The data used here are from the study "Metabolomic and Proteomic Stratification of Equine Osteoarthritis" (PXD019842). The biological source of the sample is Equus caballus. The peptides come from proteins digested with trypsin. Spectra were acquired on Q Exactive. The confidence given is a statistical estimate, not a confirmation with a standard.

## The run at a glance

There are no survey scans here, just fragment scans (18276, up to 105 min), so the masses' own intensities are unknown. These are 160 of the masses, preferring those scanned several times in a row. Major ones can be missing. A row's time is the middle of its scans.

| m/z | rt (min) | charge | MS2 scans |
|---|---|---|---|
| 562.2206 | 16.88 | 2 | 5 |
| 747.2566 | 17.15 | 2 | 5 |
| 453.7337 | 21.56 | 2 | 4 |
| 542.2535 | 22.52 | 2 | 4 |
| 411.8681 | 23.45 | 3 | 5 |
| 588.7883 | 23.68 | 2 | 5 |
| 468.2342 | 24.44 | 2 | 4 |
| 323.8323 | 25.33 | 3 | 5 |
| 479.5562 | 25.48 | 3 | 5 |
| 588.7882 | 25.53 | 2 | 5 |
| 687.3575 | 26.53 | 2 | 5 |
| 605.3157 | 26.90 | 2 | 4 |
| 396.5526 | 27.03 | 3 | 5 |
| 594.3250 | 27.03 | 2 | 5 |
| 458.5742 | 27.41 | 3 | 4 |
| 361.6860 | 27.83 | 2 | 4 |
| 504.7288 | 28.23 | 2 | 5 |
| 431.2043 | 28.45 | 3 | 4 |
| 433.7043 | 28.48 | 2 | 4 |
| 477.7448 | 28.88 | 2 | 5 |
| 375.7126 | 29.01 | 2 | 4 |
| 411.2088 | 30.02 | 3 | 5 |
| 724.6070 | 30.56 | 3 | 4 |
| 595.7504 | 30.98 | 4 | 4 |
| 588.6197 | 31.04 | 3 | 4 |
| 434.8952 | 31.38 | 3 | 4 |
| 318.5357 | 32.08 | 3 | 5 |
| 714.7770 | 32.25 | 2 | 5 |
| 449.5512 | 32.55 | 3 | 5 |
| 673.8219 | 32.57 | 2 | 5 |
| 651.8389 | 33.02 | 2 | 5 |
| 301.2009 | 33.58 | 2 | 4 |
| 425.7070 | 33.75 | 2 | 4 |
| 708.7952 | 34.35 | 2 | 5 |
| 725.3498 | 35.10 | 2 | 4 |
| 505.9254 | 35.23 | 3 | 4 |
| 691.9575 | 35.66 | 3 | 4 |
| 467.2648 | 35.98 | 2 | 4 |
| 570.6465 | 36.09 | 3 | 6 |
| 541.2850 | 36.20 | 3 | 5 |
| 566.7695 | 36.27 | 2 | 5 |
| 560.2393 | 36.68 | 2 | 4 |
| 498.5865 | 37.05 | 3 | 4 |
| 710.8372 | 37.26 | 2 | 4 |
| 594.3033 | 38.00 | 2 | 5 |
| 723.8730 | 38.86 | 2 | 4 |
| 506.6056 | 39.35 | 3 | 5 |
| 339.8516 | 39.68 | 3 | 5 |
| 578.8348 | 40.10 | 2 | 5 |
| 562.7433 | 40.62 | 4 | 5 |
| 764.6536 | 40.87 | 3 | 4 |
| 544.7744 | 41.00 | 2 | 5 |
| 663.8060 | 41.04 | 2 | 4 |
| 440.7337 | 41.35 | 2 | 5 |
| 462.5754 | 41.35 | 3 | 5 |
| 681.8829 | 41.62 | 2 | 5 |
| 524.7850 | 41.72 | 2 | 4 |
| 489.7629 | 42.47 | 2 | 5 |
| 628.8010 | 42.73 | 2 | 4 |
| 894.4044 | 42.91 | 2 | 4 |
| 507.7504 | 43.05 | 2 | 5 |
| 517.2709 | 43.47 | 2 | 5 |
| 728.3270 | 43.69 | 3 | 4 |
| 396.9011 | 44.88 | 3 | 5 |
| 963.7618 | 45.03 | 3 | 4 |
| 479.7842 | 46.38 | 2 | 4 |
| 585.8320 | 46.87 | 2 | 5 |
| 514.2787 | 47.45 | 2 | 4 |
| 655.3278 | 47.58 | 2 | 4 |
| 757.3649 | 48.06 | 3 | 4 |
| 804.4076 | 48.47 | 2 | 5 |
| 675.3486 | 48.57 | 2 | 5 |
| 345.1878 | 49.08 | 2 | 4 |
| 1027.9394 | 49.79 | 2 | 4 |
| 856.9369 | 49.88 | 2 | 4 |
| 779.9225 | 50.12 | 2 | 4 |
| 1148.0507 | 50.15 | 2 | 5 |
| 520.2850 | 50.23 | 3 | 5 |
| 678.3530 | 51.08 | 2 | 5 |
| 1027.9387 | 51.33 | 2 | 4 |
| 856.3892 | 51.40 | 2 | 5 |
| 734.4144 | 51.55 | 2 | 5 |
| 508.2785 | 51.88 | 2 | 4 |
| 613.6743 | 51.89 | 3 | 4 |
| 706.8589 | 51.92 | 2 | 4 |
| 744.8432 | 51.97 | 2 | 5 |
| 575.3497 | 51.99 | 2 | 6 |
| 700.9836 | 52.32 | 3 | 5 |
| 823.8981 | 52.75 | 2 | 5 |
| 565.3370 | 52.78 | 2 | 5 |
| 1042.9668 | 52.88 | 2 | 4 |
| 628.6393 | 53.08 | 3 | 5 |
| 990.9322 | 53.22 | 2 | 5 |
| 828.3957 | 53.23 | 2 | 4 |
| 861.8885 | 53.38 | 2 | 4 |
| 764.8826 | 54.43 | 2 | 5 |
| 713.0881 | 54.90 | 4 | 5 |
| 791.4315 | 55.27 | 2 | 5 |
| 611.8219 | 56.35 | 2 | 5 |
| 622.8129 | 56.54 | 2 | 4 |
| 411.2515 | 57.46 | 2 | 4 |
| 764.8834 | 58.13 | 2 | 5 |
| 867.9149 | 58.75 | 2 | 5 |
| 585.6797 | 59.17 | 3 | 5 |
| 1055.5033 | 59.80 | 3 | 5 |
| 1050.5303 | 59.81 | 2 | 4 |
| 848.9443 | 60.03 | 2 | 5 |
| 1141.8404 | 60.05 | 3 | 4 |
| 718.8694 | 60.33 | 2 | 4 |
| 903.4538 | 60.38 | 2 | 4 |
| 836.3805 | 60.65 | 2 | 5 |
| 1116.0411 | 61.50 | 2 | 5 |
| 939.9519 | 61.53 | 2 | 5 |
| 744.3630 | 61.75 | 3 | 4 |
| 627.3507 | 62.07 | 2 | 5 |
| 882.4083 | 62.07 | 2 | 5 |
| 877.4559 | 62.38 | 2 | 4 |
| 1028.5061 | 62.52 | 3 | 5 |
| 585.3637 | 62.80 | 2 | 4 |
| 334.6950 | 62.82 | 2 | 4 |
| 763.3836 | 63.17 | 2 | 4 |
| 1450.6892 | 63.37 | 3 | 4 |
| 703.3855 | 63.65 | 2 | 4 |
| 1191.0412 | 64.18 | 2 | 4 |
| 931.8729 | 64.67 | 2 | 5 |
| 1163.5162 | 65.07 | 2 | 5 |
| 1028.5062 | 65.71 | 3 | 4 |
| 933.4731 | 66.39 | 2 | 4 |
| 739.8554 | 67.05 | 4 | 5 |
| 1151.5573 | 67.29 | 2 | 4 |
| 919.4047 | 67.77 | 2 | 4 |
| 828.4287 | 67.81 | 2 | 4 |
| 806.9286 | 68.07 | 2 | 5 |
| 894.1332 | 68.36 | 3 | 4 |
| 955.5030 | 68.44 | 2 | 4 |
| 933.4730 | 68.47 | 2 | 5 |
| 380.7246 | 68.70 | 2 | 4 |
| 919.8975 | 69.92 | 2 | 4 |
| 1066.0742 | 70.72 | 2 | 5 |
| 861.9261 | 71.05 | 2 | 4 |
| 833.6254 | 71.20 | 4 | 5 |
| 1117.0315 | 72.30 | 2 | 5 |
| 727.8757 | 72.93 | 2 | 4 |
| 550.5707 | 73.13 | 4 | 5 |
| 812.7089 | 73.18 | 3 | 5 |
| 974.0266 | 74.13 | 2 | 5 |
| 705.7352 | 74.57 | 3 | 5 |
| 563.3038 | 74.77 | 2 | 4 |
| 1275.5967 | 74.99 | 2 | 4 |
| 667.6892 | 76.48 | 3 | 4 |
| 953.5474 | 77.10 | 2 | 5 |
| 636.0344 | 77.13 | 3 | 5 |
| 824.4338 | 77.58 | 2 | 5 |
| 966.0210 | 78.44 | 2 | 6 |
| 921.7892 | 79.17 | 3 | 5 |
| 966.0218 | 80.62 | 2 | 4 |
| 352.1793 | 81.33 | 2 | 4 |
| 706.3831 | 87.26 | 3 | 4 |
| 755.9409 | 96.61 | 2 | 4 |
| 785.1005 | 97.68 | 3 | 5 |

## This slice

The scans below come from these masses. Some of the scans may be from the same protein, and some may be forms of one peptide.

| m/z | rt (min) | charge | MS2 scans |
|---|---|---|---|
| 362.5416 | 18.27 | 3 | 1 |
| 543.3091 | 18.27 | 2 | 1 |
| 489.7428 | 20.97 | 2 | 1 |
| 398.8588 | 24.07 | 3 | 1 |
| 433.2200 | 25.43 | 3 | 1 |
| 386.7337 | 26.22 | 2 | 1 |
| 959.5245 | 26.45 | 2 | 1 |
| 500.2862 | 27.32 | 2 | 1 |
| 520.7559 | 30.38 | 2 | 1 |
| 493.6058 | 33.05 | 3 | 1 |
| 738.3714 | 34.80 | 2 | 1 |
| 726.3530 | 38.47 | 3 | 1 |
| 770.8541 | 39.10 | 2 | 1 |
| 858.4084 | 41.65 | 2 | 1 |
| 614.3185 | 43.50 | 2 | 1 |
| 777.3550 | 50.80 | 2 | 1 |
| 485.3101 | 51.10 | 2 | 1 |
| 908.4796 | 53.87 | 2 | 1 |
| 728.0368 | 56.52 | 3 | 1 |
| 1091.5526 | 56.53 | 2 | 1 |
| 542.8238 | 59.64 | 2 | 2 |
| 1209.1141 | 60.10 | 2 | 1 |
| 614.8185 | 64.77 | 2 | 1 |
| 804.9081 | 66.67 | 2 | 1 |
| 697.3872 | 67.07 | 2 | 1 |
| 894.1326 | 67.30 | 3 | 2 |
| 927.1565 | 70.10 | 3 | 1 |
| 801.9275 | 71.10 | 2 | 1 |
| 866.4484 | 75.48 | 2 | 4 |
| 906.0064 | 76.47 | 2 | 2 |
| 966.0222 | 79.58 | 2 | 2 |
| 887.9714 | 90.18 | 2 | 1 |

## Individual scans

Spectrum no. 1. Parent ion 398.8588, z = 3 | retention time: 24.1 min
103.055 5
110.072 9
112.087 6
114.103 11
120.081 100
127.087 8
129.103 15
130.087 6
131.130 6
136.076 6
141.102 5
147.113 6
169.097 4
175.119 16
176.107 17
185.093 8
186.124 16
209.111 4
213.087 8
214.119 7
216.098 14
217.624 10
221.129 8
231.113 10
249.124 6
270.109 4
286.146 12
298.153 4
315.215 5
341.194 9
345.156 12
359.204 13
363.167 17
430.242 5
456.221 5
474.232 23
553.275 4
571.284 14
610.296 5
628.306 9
Top candidate: KTC(+57.02)AYTNHTV
Est. probability: 50%
Other contenders: something else (50%)
Source protein: Alpha-1,4 glucan phosphorylase (PYGB, F6ZD04), if the peptide is right
Matched peaks:
mz,ion
363.167,b(6)++
571.284,y(5)
286.146,y(5)++
231.113,b(4)++
110.072,Imm-H
136.076,Imm-Y
553.275,y(5)-H2O

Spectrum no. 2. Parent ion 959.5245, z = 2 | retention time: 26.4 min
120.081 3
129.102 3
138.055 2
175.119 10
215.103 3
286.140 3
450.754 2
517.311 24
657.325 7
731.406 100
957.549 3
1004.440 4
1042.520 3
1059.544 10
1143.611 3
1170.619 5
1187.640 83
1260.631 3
Top candidate: unidentified

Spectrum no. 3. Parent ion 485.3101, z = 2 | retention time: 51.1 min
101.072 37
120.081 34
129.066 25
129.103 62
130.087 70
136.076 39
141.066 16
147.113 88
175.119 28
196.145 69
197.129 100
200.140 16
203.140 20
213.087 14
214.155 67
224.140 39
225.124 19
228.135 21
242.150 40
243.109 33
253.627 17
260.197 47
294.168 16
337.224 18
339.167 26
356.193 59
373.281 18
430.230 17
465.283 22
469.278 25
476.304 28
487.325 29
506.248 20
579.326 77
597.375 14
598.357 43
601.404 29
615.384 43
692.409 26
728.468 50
Top candidate: QLIQNLLK
Est. probability: 98%
Source protein: L-lactate dehydrogenase (LDHA, A0A9L0S7B8)
Matched peaks:
mz,ion
147.113,y(1)
579.326,b(5)-H2O
130.087,y(1)-NH3
214.155,a(2)
129.103,y(1)-H2O
356.193,int(IQN)
728.468,y(6)
260.197,y(2)
615.384,y(5)
598.357,y(5)-NH3
242.150,b(2)
224.140,b(2)-H2O
101.072,a(1)
243.109,int(QN)
487.325,y(4)
476.304,parent-H2O++
692.409,b(6)-H2O
469.278,int(LIQN)
465.283,b(4)-H2O
228.135,int(NL)
225.124,b(2)-NH3
337.224,b(3)-H2O
373.281,y(3)
200.140,int(NL-CO)

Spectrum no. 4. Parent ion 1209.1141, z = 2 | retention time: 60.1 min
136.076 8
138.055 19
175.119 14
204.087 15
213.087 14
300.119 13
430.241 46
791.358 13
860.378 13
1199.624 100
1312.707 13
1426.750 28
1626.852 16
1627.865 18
Top candidate: LPDSSYQSINIPVTQNMVPSAR
Est. probability: 90%
Source protein: Complement C5 (C5, A0A9L0RMF3)
Matched peaks:
mz,ion
1199.624,y(11)
430.241,y(4)
1426.750,y(13)
1627.865,y(15) iso1
1626.852,y(15)
213.087,int(PD)
175.119,y(1)
860.378,b(8)-H2O
791.358,b(7)
1312.707,y(12)
300.119,int(PDS)
136.076,Imm-Y

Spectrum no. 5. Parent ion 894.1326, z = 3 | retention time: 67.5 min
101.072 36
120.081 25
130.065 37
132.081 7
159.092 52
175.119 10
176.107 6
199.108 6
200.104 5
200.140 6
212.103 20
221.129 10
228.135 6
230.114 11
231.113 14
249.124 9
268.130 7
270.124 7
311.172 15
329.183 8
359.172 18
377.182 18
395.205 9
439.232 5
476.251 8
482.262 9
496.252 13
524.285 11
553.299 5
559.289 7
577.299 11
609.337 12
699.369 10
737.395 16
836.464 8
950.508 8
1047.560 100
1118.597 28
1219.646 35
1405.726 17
Top candidate: FTQVTPTSLTAQWTAPNVQLTGYR
Est. probability: 99%
Source protein: Fibronectin (FN1, Q28377)
Matched peaks:
mz,ion
1047.560,y(9)
159.092,Imm-W
101.072,Imm-Q
1219.646,y(11)
1118.597,y(10)
120.081,Imm-F
212.103,int(PN)
377.182,b(3)
359.172,b(3)-H2O
1405.726,y(12)
737.395,y(6)
311.172,int(PNV)
231.113,b(2)-H2O
496.252,y(4)
609.337,y(5)
577.299,b(5)
524.285,y(9)++
230.114,int(TQ)
221.129,a(2)
175.119,y(1)
395.205,y(3)
249.124,b(2)
836.464,y(7)
476.251,b(4)
950.508,y(8)
329.183,int(TQV)
559.289,b(5)-H2O
228.135,int(QV)
199.108,int(TP)
200.140,int(QV-CO)
439.232,int(PNVQ)
200.104,int(AQ)

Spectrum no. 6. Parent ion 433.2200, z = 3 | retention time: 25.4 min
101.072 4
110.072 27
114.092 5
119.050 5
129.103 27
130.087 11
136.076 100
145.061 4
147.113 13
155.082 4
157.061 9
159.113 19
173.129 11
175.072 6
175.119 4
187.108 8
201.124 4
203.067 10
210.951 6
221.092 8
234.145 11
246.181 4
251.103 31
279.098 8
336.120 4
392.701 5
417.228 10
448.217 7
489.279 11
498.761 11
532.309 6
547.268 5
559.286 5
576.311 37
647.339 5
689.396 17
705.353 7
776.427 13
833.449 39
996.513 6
Top candidate: VSDYGSLSGREK
Est. probability: 99%
Source protein: Cathepsin Z (CTSZ, A0A9L0SA27)
Matched peaks:
mz,ion
136.076,Imm-Y
833.449,y(8)
576.311,y(5)
251.103,int(DY-CO)
129.103,y(1)-H2O
159.113,a(2)
689.396,y(6)
776.427,y(7)
147.113,y(1)
489.279,y(4)
130.087,y(1)-NH3
173.129,int(SL-CO)
498.761,y(9)++
203.067,int(SD)
417.228,y(8)++
187.108,b(2)
279.098,int(DY)
221.092,int(YG)
996.513,y(9)
175.072,int(SD-CO)
547.268,y(10)-H2O++
559.286,y(5)-NH3
336.120,int(DYG)
201.124,int(SL)
145.061,int(GS)

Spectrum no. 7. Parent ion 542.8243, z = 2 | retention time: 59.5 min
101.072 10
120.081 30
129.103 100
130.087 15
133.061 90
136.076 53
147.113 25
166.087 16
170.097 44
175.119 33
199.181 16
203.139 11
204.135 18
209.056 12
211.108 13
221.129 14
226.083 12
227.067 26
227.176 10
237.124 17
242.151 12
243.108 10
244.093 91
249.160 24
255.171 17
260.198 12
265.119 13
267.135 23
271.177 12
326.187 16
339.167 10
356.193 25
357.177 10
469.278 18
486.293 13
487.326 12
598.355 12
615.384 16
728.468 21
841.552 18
Against scan 3, this peptide measures about 115.03 Da heavier. Recurring here: that scan's y(1), y(2), y(4), y(5) and y(6). Moved by the same mass: that scan's b(2) to 357.177 (b(3) here).
Top candidate: DQLIQNLLK
Est. probability: 99%
Source protein: L-lactate dehydrogenase (LDHA, A0A9L0S7B8)
Matched peaks:
mz,ion
129.103,y(1)-H2O
244.093,b(2)
227.067,b(2)-NH3
147.113,y(1)
356.193,int(IQN)
728.468,y(6)
841.552,y(7)
469.278,int(LIQN)
615.384,y(5)
130.087,y(1)-NH3
260.198,y(2)
226.083,b(2)-H2O
487.326,y(4)
598.355,y(5)-NH3
357.177,b(3)
339.167,b(3)-H2O
101.072,Imm-Q

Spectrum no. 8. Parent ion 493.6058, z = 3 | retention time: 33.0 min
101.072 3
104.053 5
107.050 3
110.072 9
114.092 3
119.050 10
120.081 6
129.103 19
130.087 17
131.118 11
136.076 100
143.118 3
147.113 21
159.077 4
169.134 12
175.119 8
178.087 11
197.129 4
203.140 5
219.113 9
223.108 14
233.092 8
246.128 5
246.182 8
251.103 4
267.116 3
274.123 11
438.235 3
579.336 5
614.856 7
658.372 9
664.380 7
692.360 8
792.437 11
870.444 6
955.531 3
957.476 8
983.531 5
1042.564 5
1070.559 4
Top candidate: YSAAVARGESAGLVK
Est. probability: 90%
Source protein: Inter-alpha-trypsin inhibitor heavy chain 4 (ITIH4, A0A3Q2H3F6)
Matched peaks:
mz,ion
136.076,Imm-Y
147.113,y(1)
129.103,y(1)-H2O
130.087,y(1)-NH3
223.108,a(2)
658.372,y(14)++
233.092,b(2)-H2O
246.182,y(2)
614.856,y(13)++
579.336,y(12)++
159.077,int(SA)
251.103,b(2)

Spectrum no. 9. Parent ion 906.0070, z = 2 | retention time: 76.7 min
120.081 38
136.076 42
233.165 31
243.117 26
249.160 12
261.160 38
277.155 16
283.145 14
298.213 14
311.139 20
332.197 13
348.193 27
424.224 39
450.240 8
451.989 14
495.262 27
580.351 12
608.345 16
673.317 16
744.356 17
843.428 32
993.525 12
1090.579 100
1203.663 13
Top candidate: LFYLALPPSVYEAVTK
Est. probability: 90%
Source protein: Glucose-6-phosphate 1-dehydrogenase (G6PD, F7DMG5)
Matched peaks:
mz,ion
1090.579,y(10)
136.076,Imm-Y
424.224,b(3)
261.160,b(2)
120.081,Imm-F
233.165,a(2)
495.262,int(FYLA)
348.193,int(YLA)
311.139,int(FY)
673.317,int(PPSVYE)
277.155,int(YL)
608.345,b(5)
283.145,int(FY-CO)
298.213,int(LAL)
1203.663,y(11)
993.525,y(9)
580.351,a(5)
249.160,int(YL-CO)

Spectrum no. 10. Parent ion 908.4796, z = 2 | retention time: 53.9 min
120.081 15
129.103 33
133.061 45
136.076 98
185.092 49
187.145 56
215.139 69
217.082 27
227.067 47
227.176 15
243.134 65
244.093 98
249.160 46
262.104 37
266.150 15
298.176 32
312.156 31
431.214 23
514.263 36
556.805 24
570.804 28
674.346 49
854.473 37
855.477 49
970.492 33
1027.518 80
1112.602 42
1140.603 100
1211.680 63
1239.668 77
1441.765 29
Top candidate: DTLTSRPAQGIVTTLEN
Est. probability: 99%
Source protein: Fibronectin (FN1, Q28377)
Matched peaks:
mz,ion
1140.603,b(11)
244.093,y(2)-H2O
1027.518,b(10)
1239.668,b(12)
215.139,int(TL)
243.134,int(LE)
1211.680,a(12)
187.145,int(TL-CO)
674.346,b(6)
133.061,y(1)
1112.602,a(11)
262.104,y(2)
514.263,b(10)++
970.492,b(9)
312.156,b(3)-H2O
1441.765,b(14)
570.804,b(11)++
217.082,b(2)
431.214,b(4)

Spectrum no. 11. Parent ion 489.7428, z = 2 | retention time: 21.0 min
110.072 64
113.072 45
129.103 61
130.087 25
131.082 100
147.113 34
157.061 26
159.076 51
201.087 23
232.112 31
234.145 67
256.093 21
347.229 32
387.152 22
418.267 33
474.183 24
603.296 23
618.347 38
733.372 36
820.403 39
Top candidate: ASSDAEALSK
Est. probability: 99%
Source protein: Prothrombin (F2, F7BFJ1)
Matched peaks:
mz,ion
131.082,a(2)
234.145,y(2)
129.103,y(1)-H2O
159.076,b(2)
820.403,y(8)
618.347,y(6)
733.372,y(7)
147.113,y(1)
418.267,y(4)
347.229,y(3)
130.087,y(1)-NH3
201.087,int(AE)
387.152,int(DAEA)

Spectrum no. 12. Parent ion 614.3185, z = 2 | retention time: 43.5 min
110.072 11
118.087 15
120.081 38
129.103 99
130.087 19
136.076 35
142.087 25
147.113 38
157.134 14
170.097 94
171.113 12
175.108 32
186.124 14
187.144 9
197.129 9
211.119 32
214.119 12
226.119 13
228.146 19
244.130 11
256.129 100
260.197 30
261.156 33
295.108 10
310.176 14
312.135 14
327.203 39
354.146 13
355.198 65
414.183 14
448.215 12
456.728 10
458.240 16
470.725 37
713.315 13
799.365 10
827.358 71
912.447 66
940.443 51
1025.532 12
Top candidate: ARPNC(+57.02)GGNLLGV
Est. probability: 99%
Source protein: Aggrecan core protein (ACAN, F7C3C6)
Matched peaks:
mz,ion
827.358,b(8)
912.447,a(9)
940.443,b(9)
470.725,b(9)++
175.108,y(2)
211.119,b(2)-NH3
228.146,b(2)
118.087,y(1)
414.183,b(8)++
713.315,b(7)
799.365,a(8)

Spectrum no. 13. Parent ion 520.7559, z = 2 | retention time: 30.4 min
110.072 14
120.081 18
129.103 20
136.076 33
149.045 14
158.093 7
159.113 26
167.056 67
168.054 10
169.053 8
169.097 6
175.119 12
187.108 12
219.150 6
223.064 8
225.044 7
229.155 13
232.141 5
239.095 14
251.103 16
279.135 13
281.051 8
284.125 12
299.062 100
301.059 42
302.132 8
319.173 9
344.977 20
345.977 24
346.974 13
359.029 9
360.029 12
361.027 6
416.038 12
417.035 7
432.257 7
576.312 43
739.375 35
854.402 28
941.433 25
Relative to scan 6, the neutral mass is about 257.14 Da lighter. Recurring here: scan 6's b(2). Moved by the same mass: that scan's y(4) to 232.141 (y(2) here), y(5) to 319.173 (y(3) here), y(6) to 432.257 (y(4) here), y(8) to 576.312 (y(6) here), y(9) to 739.375 (y(7) here).
Top candidate: VSDYGSLSGR
Est. probability: 99%
Source protein: Cathepsin Z (CTSZ, A0A9L0SA27)
Matched peaks:
mz,ion
576.312,y(6)
739.375,y(7)
136.076,Imm-Y
854.402,y(8)
159.113,a(2)
941.433,y(9)
284.125,b(3)-H2O
175.119,y(1)
187.108,b(2)
319.173,y(3)
302.132,b(3)
158.093,y(1)-NH3
432.257,y(4)
169.097,b(2)-H2O
232.141,y(2)

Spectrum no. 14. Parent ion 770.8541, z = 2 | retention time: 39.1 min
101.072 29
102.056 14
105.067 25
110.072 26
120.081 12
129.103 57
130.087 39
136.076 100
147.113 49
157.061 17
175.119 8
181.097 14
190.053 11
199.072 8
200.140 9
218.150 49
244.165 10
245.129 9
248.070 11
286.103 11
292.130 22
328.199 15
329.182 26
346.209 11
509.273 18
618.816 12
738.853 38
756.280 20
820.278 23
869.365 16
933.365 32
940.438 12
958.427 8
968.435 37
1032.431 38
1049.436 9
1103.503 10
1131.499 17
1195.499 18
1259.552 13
Top candidate: (+42.01)-M(+15.99)DDREDLVYQAK
Est. probability: 99%
Source protein: 14-3-3 protein epsilon (YWHAE, A0A5F5PYF1)
Matched peaks:
mz,ion
136.076,Imm-Y
129.103,y(1)-H2O
147.113,y(1)
218.150,y(2)
130.087,y(1)-NH3
738.853,parent-CH4SO++
1032.431,b(8)
968.435,b(8)-CH4SO
933.365,b(7)
101.072,Imm-Q
329.182,y(3)-NH3
820.278,b(6)
292.130,int(YQ)
756.280,b(6)-CH4SO
509.273,y(4)
1195.499,b(9)
1131.499,b(9)-CH4SO
869.365,b(7)-CH4SO
328.199,y(3)-H2O
102.056,Imm-E
1259.552,b(10)-CH4SO
618.816,y(10)++
346.209,y(3)
190.053,b(1)
200.140,y(2)-H2O

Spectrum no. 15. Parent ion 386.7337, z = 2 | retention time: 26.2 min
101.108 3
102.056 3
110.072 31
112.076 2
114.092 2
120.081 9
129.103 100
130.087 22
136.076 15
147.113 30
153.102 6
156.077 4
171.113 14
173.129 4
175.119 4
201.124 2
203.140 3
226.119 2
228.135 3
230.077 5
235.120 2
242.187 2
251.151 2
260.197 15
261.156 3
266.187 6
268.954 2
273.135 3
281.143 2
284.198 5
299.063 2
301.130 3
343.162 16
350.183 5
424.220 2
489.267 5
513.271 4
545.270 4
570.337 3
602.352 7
Top candidate: IGLNDLK
Est. probability: 45%
Other contenders: IGLNDIK (45%)
Source protein: C-type mannose receptor 2 (MRC2, F6SEM5)
Matched peaks (best match):
mz,ion
129.103,y(1)-H2O
147.113,y(1)
130.087,y(1)-NH3
343.162,int(LND)
260.197,y(2)
171.113,b(2)
602.352,y(5)
153.102,b(2)-H2O
266.187,b(3)-H2O
284.198,b(3)
489.267,y(4)
513.271,b(5)
101.108,Imm-K
242.187,y(2)-H2O

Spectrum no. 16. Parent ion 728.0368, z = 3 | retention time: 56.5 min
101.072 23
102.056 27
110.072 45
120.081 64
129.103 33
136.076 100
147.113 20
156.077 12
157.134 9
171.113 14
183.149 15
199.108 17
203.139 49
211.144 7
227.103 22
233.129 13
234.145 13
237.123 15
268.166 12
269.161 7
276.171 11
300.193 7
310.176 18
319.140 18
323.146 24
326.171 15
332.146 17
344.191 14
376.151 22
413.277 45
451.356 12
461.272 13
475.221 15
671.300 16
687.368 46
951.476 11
Top candidate: LPYDVTTEQALTYPEVQSK
Est. probability: 90%
Source protein: IQ motif containing GTPase activating protein 2 (IQGAP2, F6V6L8)
Matched peaks:
mz,ion
136.076,Imm-Y
687.368,y(6)
129.103,y(1)-H2O
102.056,Imm-E
101.072,Imm-Q
376.151,int(PYD)
147.113,y(1)
332.146,int(TTE)
326.171,int(PEV)
475.221,int(PYDV)
183.149,a(2)
344.191,y(6)++
461.272,y(4)
234.145,y(2)
951.476,y(8)
211.144,b(2)

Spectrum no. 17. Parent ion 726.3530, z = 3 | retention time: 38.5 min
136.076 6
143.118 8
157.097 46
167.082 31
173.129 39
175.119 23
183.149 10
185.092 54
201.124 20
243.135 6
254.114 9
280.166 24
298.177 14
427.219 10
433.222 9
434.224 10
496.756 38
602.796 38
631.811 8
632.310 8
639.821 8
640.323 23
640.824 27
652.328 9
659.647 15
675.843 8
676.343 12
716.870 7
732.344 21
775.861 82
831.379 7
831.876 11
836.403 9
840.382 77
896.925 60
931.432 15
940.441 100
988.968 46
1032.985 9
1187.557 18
Top candidate: LSPSLESC(+57.02)VPDRGQQYQGR
Est. probability: 99%
Source protein: Prothrombin (F2, F7BFJ1)
Matched peaks:
mz,ion
940.441,y(16)++
775.861,y(13)++
840.382,y(14)++
896.925,y(15)++
185.092,int(SP)
157.097,int(SP-CO)
988.968,y(17)++
173.129,a(2)
602.796,y(10)++
496.756,y(8)++
167.082,int(SP-H2O)
280.166,b(3)-H2O
175.119,y(1)
732.344,y(12)++
201.124,b(2)
1187.557,y(10)-NH3
659.647,y(17)+++
931.432,y(16)-H2O++
298.177,b(3)
831.876,y(14)-NH3++
427.219,int(PSLE)
836.403,y(7)
652.328,y(11)++
831.379,y(14)-H2O++
136.076,Imm-Y
243.135,int(LE)

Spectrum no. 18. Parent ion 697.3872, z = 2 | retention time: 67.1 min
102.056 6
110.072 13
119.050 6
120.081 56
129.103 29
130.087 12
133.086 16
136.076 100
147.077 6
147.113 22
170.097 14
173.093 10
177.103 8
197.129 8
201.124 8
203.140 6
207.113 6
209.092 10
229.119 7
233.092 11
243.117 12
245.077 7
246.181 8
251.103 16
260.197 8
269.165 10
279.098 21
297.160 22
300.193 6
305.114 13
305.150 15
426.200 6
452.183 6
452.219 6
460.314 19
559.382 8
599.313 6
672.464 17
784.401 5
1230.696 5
Top candidate: YDENTVLVSLLK
Est. probability: 99%
Source protein: Ubiquitin-like modifier-activating enzyme ATG7 (ATG7, A0A3Q2LU36)
Matched peaks:
mz,ion
136.076,Imm-Y
129.103,y(1)-H2O
147.113,y(1)
279.098,b(2)
460.314,y(4)
672.464,y(6)
251.103,a(2)
130.087,y(1)-NH3
559.382,y(5)
260.197,y(2)
300.193,int(LVS)
102.056,Imm-E
1230.696,y(11)

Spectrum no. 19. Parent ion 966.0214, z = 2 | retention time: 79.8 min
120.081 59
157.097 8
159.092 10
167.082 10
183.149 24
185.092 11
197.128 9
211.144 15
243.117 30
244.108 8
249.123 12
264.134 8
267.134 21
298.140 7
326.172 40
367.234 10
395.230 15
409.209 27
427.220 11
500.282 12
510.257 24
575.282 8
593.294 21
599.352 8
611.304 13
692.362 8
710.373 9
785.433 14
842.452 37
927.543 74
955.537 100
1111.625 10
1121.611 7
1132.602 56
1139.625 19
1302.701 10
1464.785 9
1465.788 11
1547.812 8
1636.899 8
Top candidate: RITEVWGIPSPIDTVFT
Est. probability: 99%
Source protein: SMB domain-containing protein (F6VTD3)
Matched peaks:
mz,ion
955.537,b(8)
927.543,a(8)
120.081,Imm-F
326.172,int(PID)
842.452,b(7)
510.257,int(PSPID)
267.134,y(2)
1139.625,b(10)
395.230,int(IPSP)
785.433,b(6)
611.304,int(PSPIDT)
249.123,y(2)-H2O
500.282,b(4)
427.220,int(PIDT)
1465.788,b(13) iso1
1111.625,a(10)
159.092,Imm-W
1464.785,b(13)
599.352,b(5)
1547.812,b(14)-H2O
1121.611,b(10)-H2O

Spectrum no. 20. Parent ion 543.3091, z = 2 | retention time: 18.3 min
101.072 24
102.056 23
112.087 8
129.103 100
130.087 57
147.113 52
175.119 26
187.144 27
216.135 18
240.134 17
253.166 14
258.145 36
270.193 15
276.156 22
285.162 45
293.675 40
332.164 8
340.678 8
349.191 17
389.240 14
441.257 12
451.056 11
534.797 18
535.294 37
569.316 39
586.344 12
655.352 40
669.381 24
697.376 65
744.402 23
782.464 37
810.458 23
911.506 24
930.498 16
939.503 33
Top candidate: IRGNQQLEK
Est. probability: 99%
Source protein: IQ motif containing GTPase activating protein 2 (IQGAP2, F6V6L8)
Matched peaks:
mz,ion
129.103,y(1)-H2O
697.376,b(6)
130.087,y(1)-NH3
147.113,y(1)
285.162,b(5)++
569.316,b(5)
782.464,a(7)
258.145,y(2)-H2O
939.503,b(8)
911.506,a(8)
101.072,Imm-Q
669.381,a(6)
102.056,Imm-E
810.458,b(7)
276.156,y(2)
534.797,parent-NH3++
349.191,b(6)++
270.193,b(2)
253.166,b(2)-NH3
389.240,y(3)
441.257,b(4)
112.087,Imm-R-NH3
340.678,b(6)-NH3++

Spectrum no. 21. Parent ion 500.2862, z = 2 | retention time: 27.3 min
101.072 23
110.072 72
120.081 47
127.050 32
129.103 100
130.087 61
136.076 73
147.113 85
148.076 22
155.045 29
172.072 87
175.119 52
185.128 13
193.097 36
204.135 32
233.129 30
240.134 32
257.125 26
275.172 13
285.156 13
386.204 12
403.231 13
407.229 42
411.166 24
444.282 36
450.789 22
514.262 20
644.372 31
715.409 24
Top candidate: GNLAIQQAGK
Est. probability: 99%
Source protein: Procollagen C-endopeptidase enhancer 2 (PCOLCE2, A0A5F5PKQ8)
Matched peaks:
mz,ion
129.103,y(1)-H2O
172.072,b(2)
147.113,y(1)
130.087,y(1)-NH3
204.135,y(2)
644.372,y(6)
155.045,b(2)-NH3
257.125,int(QAG)
715.409,y(7)
101.072,Imm-Q
514.262,y(5)-NH3
403.231,y(4)
275.172,y(3)
285.156,b(3)
386.204,y(4)-NH3

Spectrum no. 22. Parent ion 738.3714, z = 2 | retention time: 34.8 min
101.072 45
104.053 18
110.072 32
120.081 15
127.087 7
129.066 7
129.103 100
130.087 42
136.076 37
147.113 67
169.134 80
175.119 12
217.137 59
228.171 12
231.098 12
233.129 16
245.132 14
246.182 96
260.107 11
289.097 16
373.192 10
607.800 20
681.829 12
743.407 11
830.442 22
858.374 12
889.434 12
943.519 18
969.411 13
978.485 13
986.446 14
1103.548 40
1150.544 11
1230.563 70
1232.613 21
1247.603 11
Top candidate: LMQC(+57.02)LSRPEDVK
Est. probability: 99%
Source protein: Sushi domain-containing protein (LOC106783161, F6YWC0)
Matched peaks:
mz,ion
129.103,y(1)-H2O
246.182,y(2)
1230.563,b(10)
147.113,y(1)
217.137,a(2)
101.072,Imm-Q
130.087,y(1)-NH3
1103.548,y(9)
830.442,y(7)
607.800,y(10)-NH3++
104.053,Imm-M
943.519,y(8)
289.097,int(QC(+57.02))
245.132,b(2)
681.829,y(11)++
889.434,b(7)
228.171,y(2)-H2O
743.407,y(6)
260.107,int(MQ)
373.192,b(3)

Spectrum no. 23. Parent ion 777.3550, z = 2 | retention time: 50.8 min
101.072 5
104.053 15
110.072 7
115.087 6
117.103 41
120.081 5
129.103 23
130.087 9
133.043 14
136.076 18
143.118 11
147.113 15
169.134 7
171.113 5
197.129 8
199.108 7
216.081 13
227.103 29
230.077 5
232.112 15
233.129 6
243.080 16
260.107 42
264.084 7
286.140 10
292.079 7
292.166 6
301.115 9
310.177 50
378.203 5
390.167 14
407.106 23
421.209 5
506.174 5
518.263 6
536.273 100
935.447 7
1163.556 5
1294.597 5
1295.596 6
Top candidate: VC(+57.02)MDLNDAVPEYK
Est. probability: 99%
Source protein: Guanine deaminase (GDA, A0A9L0RZV4)
Matched peaks:
mz,ion
536.273,y(4)
310.177,y(2)
260.107,b(2)
227.103,int(PE)
129.103,y(1)-H2O
407.106,int(C(+57.02)MD)
136.076,Imm-Y
104.053,Imm-M
147.113,y(1)
232.112,a(2)
390.167,int(PEY)
133.043,Imm-C(cam)
143.118,int(AV-CO)
286.140,int(DAV)
130.087,y(1)-NH3
301.115,int(NDA)
197.129,int(VP)
264.084,int(C(+57.02)M-CO)
935.447,y(8)
292.079,int(C(+57.02)M)
199.108,int(PE-CO)
169.134,int(VP-CO)
518.263,y(4)-H2O
292.166,y(2)-H2O
1295.596,y(11) iso1
506.174,b(4)
421.209,y(3)-H2O
1163.556,y(10)
171.113,int(AV)
230.077,int(ND)
1294.597,y(11)

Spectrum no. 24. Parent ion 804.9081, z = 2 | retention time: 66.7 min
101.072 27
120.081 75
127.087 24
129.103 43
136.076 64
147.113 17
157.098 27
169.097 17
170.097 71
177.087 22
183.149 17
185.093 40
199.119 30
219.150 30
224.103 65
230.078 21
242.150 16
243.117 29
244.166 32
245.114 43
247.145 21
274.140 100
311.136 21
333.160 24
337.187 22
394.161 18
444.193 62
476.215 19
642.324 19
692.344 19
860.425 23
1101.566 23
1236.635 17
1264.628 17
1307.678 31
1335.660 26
Top candidate: NDFDRLVLQYAPSA
Est. probability: 90%
Source protein: Coatomer subunit epsilon (COPE, F6Z2I1)
Matched peaks:
mz,ion
274.140,y(3)
120.081,Imm-F
136.076,Imm-Y
1307.678,a(11)
101.072,Imm-Q
1335.660,b(11)
1101.566,b(9)
860.425,b(7)
177.087,y(2)
230.078,b(2)
1264.628,b(10)
1236.635,a(10)

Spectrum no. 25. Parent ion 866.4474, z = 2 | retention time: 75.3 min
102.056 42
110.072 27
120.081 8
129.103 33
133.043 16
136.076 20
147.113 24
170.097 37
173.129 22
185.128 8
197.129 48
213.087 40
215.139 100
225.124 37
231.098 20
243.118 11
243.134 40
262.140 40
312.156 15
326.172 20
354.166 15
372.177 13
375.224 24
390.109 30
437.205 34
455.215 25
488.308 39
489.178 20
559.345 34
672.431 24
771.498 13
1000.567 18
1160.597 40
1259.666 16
Top candidate: ELETVC(+57.02)NDVLALLDK
Est. probability: 99%
Source protein: 14-3-3 protein eta-like protein (K9KAK3)
Matched peaks:
mz,ion
215.139,a(2)
102.056,a(1)
213.087,int(ET-H2O)
243.134,b(2)
262.140,y(2)
1160.597,y(10)
488.308,y(4)
225.124,b(2)-H2O
559.345,y(5)
129.103,y(1)-H2O
390.109,int(C(+57.02)ND)
455.215,b(4)-H2O
672.431,y(6)
375.224,y(3)
147.113,y(1)
489.178,int(VC(+57.02)ND)
231.098,int(ET)
1000.567,y(9)
1259.666,y(11)
133.043,Imm-C(cam)
354.166,b(3)-H2O
372.177,b(3)
771.498,y(7)
185.128,int(LA)

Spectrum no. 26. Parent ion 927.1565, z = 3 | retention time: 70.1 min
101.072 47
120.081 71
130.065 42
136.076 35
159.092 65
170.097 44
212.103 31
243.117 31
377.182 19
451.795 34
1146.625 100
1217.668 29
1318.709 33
Relative to scan 5, the neutral mass is about 99.07 Da heavier. The peaks in common include that scan's b(3). Moved by the same mass: that scan's y(9) to 1146.625 (y(10) here), y(10) to 1217.668 (y(11) here), y(11) to 1318.709 (y(12) here).
Top candidate: FTQVTPTSLTAQWTAPNVQLTGYRV
Est. probability: 60%
Other contenders: something else (40%)
Source protein: Fibronectin (FN1, Q28377), if the peptide is right
Matched peaks:
mz,ion
1146.625,y(10)
120.081,Imm-F
159.092,Imm-W
101.072,Imm-Q
136.076,Imm-Y
1318.709,y(12)
212.103,int(PN)
1217.668,y(11)
377.182,b(3)

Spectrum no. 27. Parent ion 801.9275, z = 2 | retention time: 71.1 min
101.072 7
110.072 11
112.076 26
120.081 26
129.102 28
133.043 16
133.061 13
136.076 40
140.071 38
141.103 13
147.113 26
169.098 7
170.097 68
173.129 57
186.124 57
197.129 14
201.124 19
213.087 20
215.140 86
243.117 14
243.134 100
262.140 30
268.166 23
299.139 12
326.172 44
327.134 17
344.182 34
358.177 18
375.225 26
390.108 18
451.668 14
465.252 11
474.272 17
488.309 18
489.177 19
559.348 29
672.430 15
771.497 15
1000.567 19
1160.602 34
Against scan 25, this peptide measures about 129.04 Da lighter. The peaks in common include scan 25's y(2), y(3), y(4), y(5), y(6), y(7), y(9) and y(10). Shifted by that mass: scan 25's b(3) to 243.134 (b(2) here).
Top candidate: LETVC(+57.02)NDVLALLDK
Est. probability: 99%
Source protein: 14-3-3 protein eta-like protein (K9KAK3)
Matched peaks:
mz,ion
243.134,b(2)
215.140,a(2)
173.129,int(TV-CO)
326.172,b(3)-H2O
1160.602,y(10)
344.182,b(3)
262.140,y(2)
559.348,y(5)
129.102,y(1)-H2O
147.113,y(1)
375.225,y(3)
1000.567,y(9)
489.177,int(VC(+57.02)ND)
201.124,int(TV)
488.309,y(4)
390.108,int(C(+57.02)ND)
133.043,Imm-C(cam)
672.430,y(6)
771.497,y(7)

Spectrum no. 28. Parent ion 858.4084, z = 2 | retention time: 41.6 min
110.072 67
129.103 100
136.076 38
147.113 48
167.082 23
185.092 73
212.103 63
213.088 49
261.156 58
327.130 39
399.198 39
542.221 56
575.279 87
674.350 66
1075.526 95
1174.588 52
Top candidate: DPNSQVGAC(+57.02)IVNAENK
Est. probability: 99%
Source protein: Deoxycytidylate deaminase (DCTD, A0A9L0R4B8)
Matched peaks:
mz,ion
129.103,y(1)-H2O
1075.526,y(10)
575.279,y(5)
185.092,a(2)
674.350,y(6)
212.103,int(PN)
261.156,y(2)
542.221,b(5)
1174.588,y(11)
213.088,b(2)
147.113,y(1)
327.130,b(3)

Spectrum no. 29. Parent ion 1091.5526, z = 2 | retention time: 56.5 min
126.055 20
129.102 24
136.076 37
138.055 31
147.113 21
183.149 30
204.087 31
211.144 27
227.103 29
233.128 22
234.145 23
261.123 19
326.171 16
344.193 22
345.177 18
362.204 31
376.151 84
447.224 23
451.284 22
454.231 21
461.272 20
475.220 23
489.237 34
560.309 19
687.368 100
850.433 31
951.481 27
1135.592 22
Same neutral mass as scan 16, at another charge and at about the same time. Shared peaks include that scan's b(2), y(1), y(2), y(4), y(6) and y(8).
Top candidate: LPYDVTTEQALTYPEVQSK
Est. probability: 99%
Source protein: IQ motif containing GTPase activating protein 2 (IQGAP2, F6V6L8)
Matched peaks:
mz,ion
687.368,y(6)
376.151,int(PYD)
136.076,Imm-Y
489.237,b(4)
850.433,y(7)
362.204,y(3)
183.149,a(2)
227.103,int(PE)
211.144,b(2)
951.481,y(8)
129.102,y(1)-H2O
475.220,int(PYDV)
234.145,y(2)
344.193,y(3)-H2O
233.128,int(PY-CO)
1135.592,y(10)
147.113,y(1)
454.231,int(PEVQ)
461.272,y(4)
261.123,int(PY)
345.177,y(3)-NH3
326.171,int(PEV)

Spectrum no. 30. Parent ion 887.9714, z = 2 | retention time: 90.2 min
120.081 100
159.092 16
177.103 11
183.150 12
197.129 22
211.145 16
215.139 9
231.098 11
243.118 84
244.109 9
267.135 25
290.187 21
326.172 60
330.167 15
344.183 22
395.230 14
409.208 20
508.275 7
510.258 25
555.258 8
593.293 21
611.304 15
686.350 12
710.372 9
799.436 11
Compared with scan 19, the neutral mass is about 156.10 Da lighter. Shared peaks include scan 19's y(2). Moved by the same mass: that scan's b(4) to 344.183 (b(3) here), b(7) to 686.350 (b(6) here), b(8) to 799.436 (b(7) here).
Top candidate: ITEVWGIPSPIDTVFT
Est. probability: 85%
Other contenders: something else (15%)
Source protein: SMB domain-containing protein (F6VTD3)
Matched peaks:
mz,ion
120.081,Imm-F
326.172,b(3)-H2O
267.135,y(2)
510.258,int(PSPID)
344.183,b(3)
197.129,b(2)-H2O
159.092,Imm-W
211.145,int(IP)
330.167,int(TEV)
611.304,int(PSPIDT)
395.230,int(IPSP)
686.350,b(6)
183.150,int(IP-CO)
231.098,int(TE)
799.436,b(7)
215.139,b(2)
244.109,int(WG)

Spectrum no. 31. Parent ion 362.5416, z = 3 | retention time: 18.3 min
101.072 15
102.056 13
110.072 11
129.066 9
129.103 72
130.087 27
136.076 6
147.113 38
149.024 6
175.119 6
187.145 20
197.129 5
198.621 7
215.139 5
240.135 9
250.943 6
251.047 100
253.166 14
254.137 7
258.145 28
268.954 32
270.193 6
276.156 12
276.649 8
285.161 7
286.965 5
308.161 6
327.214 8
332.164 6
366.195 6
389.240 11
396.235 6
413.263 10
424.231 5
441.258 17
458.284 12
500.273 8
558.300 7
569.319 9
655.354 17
The same neutral mass as scan 20, in a different charge state and at about the same time. The peaks in common include that scan's b(2), b(4), b(5), b(5)++, y(1), y(2) and y(3).
Top candidate: IRGNQQLEK
Est. probability: 99%
Source protein: IQ motif containing GTPase activating protein 2 (IQGAP2, F6V6L8)
Matched peaks:
mz,ion
129.103,y(1)-H2O
147.113,y(1)
258.145,y(2)-H2O
130.087,y(1)-NH3
441.258,b(4)
101.072,Imm-Q
253.166,b(2)-NH3
102.056,Imm-E
276.156,y(2)
389.240,y(3)
413.263,a(4)
569.319,b(5)
276.649,b(5)-NH3++
500.273,y(4)-NH3
327.214,b(3)
285.161,b(5)++
270.193,b(2)
424.231,b(4)-NH3

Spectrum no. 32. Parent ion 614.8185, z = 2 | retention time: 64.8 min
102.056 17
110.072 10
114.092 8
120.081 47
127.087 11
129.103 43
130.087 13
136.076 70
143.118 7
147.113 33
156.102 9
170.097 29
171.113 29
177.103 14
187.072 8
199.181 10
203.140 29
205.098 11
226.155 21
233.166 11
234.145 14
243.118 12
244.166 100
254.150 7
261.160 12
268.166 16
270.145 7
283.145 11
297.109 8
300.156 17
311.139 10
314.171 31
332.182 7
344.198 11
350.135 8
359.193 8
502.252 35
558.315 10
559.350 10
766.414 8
Top candidate: LGEYFLFDPK
Est. probability: 99%
Source protein: Protein diaphanous homolog 1 (DIAPH1, F6Y6I7)
Matched peaks:
mz,ion
244.166,y(2)
136.076,Imm-Y
120.081,Imm-F
129.103,y(1)-H2O
147.113,y(1)
171.113,b(2)
226.155,y(2)-H2O
300.156,b(3)
102.056,Imm-E
130.087,y(1)-NH3
261.160,int(FL)
283.145,int(YF-CO)
233.166,int(FL-CO)
311.139,int(YF)
350.135,int(GEY)
187.072,int(GE)
359.193,y(3)
766.414,y(6)
143.118,a(2)

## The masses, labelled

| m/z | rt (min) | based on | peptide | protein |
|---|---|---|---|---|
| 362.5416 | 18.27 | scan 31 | IRGNQQLEK | IQGAP2 |
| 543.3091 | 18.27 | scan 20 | IRGNQQLEK | IQGAP2 |
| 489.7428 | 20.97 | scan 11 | ASSDAEALSK | Prothrombin (F7BFJ1) |
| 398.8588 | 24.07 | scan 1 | KTC(+57.02)AYTNHTV (only a guess) | PYGB, if the peptide is right |
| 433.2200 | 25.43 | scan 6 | VSDYGSLSGREK | CTSZ |
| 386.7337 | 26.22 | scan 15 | IGLNDLK (I or L uncertain) | MRC2 |
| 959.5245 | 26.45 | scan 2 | not assigned | - |
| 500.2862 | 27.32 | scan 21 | GNLAIQQAGK | PCOLCE2 |
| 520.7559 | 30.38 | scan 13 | VSDYGSLSGR | CTSZ |
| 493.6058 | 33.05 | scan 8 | YSAAVARGESAGLVK | ITIH4 |
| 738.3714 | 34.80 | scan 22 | LMQC(+57.02)LSRPEDVK | Sushi domain-containing protein (F6YWC0) |
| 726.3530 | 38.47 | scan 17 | LSPSLESC(+57.02)VPDRGQQYQGR | Prothrombin (F7BFJ1) |
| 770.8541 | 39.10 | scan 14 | (+42.01)-M(+15.99)DDREDLVYQAK | YWHAE |
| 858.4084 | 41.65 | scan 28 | DPNSQVGAC(+57.02)IVNAENK | DCTD |
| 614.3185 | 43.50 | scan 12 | ARPNC(+57.02)GGNLLGV | ACAN |
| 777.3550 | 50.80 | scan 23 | VC(+57.02)MDLNDAVPEYK | GDA |
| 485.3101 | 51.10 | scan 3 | QLIQNLLK | LDHA |
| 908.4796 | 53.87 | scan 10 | DTLTSRPAQGIVTTLEN | FN1 |
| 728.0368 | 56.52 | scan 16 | LPYDVTTEQALTYPEVQSK | IQGAP2 |
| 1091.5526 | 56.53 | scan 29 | LPYDVTTEQALTYPEVQSK | IQGAP2 |
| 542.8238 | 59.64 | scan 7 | DQLIQNLLK | LDHA |
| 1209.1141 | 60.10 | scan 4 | LPDSSYQSINIPVTQNMVPSAR | Complement C5 (A0A9L0RMF3) |
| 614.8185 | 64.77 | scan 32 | LGEYFLFDPK | DIAPH1 |
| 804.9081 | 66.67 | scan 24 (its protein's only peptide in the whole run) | NDFDRLVLQYAPSA | COPE (rests on one peptide) |
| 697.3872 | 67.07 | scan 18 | YDENTVLVSLLK | ATG7 |
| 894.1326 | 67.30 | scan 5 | FTQVTPTSLTAQWTAPNVQLTGYR | FN1 |
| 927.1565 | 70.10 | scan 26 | FTQVTPTSLTAQWTAPNVQLTGYRV (uncertain) | FN1, if the peptide is right |
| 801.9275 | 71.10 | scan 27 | LETVC(+57.02)NDVLALLDK | 14-3-3 protein eta-like protein (K9KAK3) |
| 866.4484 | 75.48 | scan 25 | ELETVC(+57.02)NDVLALLDK | 14-3-3 protein eta-like protein (K9KAK3) |
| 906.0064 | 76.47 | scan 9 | LFYLALPPSVYEAVTK | G6PD |
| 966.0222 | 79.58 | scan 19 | RITEVWGIPSPIDTVFT | SMB domain-containing protein (F6VTD3) |
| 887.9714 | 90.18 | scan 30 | ITEVWGIPSPIDTVFT | SMB domain-containing protein (F6VTD3) |

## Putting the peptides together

- Scans 3 and 7: 2 peptides of L-lactate dehydrogenase (LDHA, A0A9L0S7B8). These scans cover residues 100-108 of its 426 residues.
- Scans 5 and 10: 2 peptides of Fibronectin (FN1, Q28377). These scans cover residues 1821-1844 and 1888-1904 of its 2477 residues. Scan 26 may belong here too.
- Scans 6 and 13: 2 peptides of Cathepsin Z (CTSZ, A0A9L0SA27). These scans cover residues 189-200 of its 342 residues.
- Scans 11 and 17: 2 peptides of Prothrombin (F2, F7BFJ1). These scans cover residues 206-224 and 238-247 of its 622 residues.
- Scans 16, 20, 29 and 31: 2 peptides of IQ motif containing GTPase activating protein 2 (IQGAP2, F6V6L8). These scans cover residues 814-822 and 1024-1042 of its 1574 residues.
- Scans 19 and 30: 2 peptides of SMB domain-containing protein (F6VTD3). These scans cover residues 150-166 of its 374 residues.
- Scans 25 and 27: 2 peptides of 14-3-3 protein eta-like protein (K9KAK3). These scans cover residues 29-43 of its 183 residues.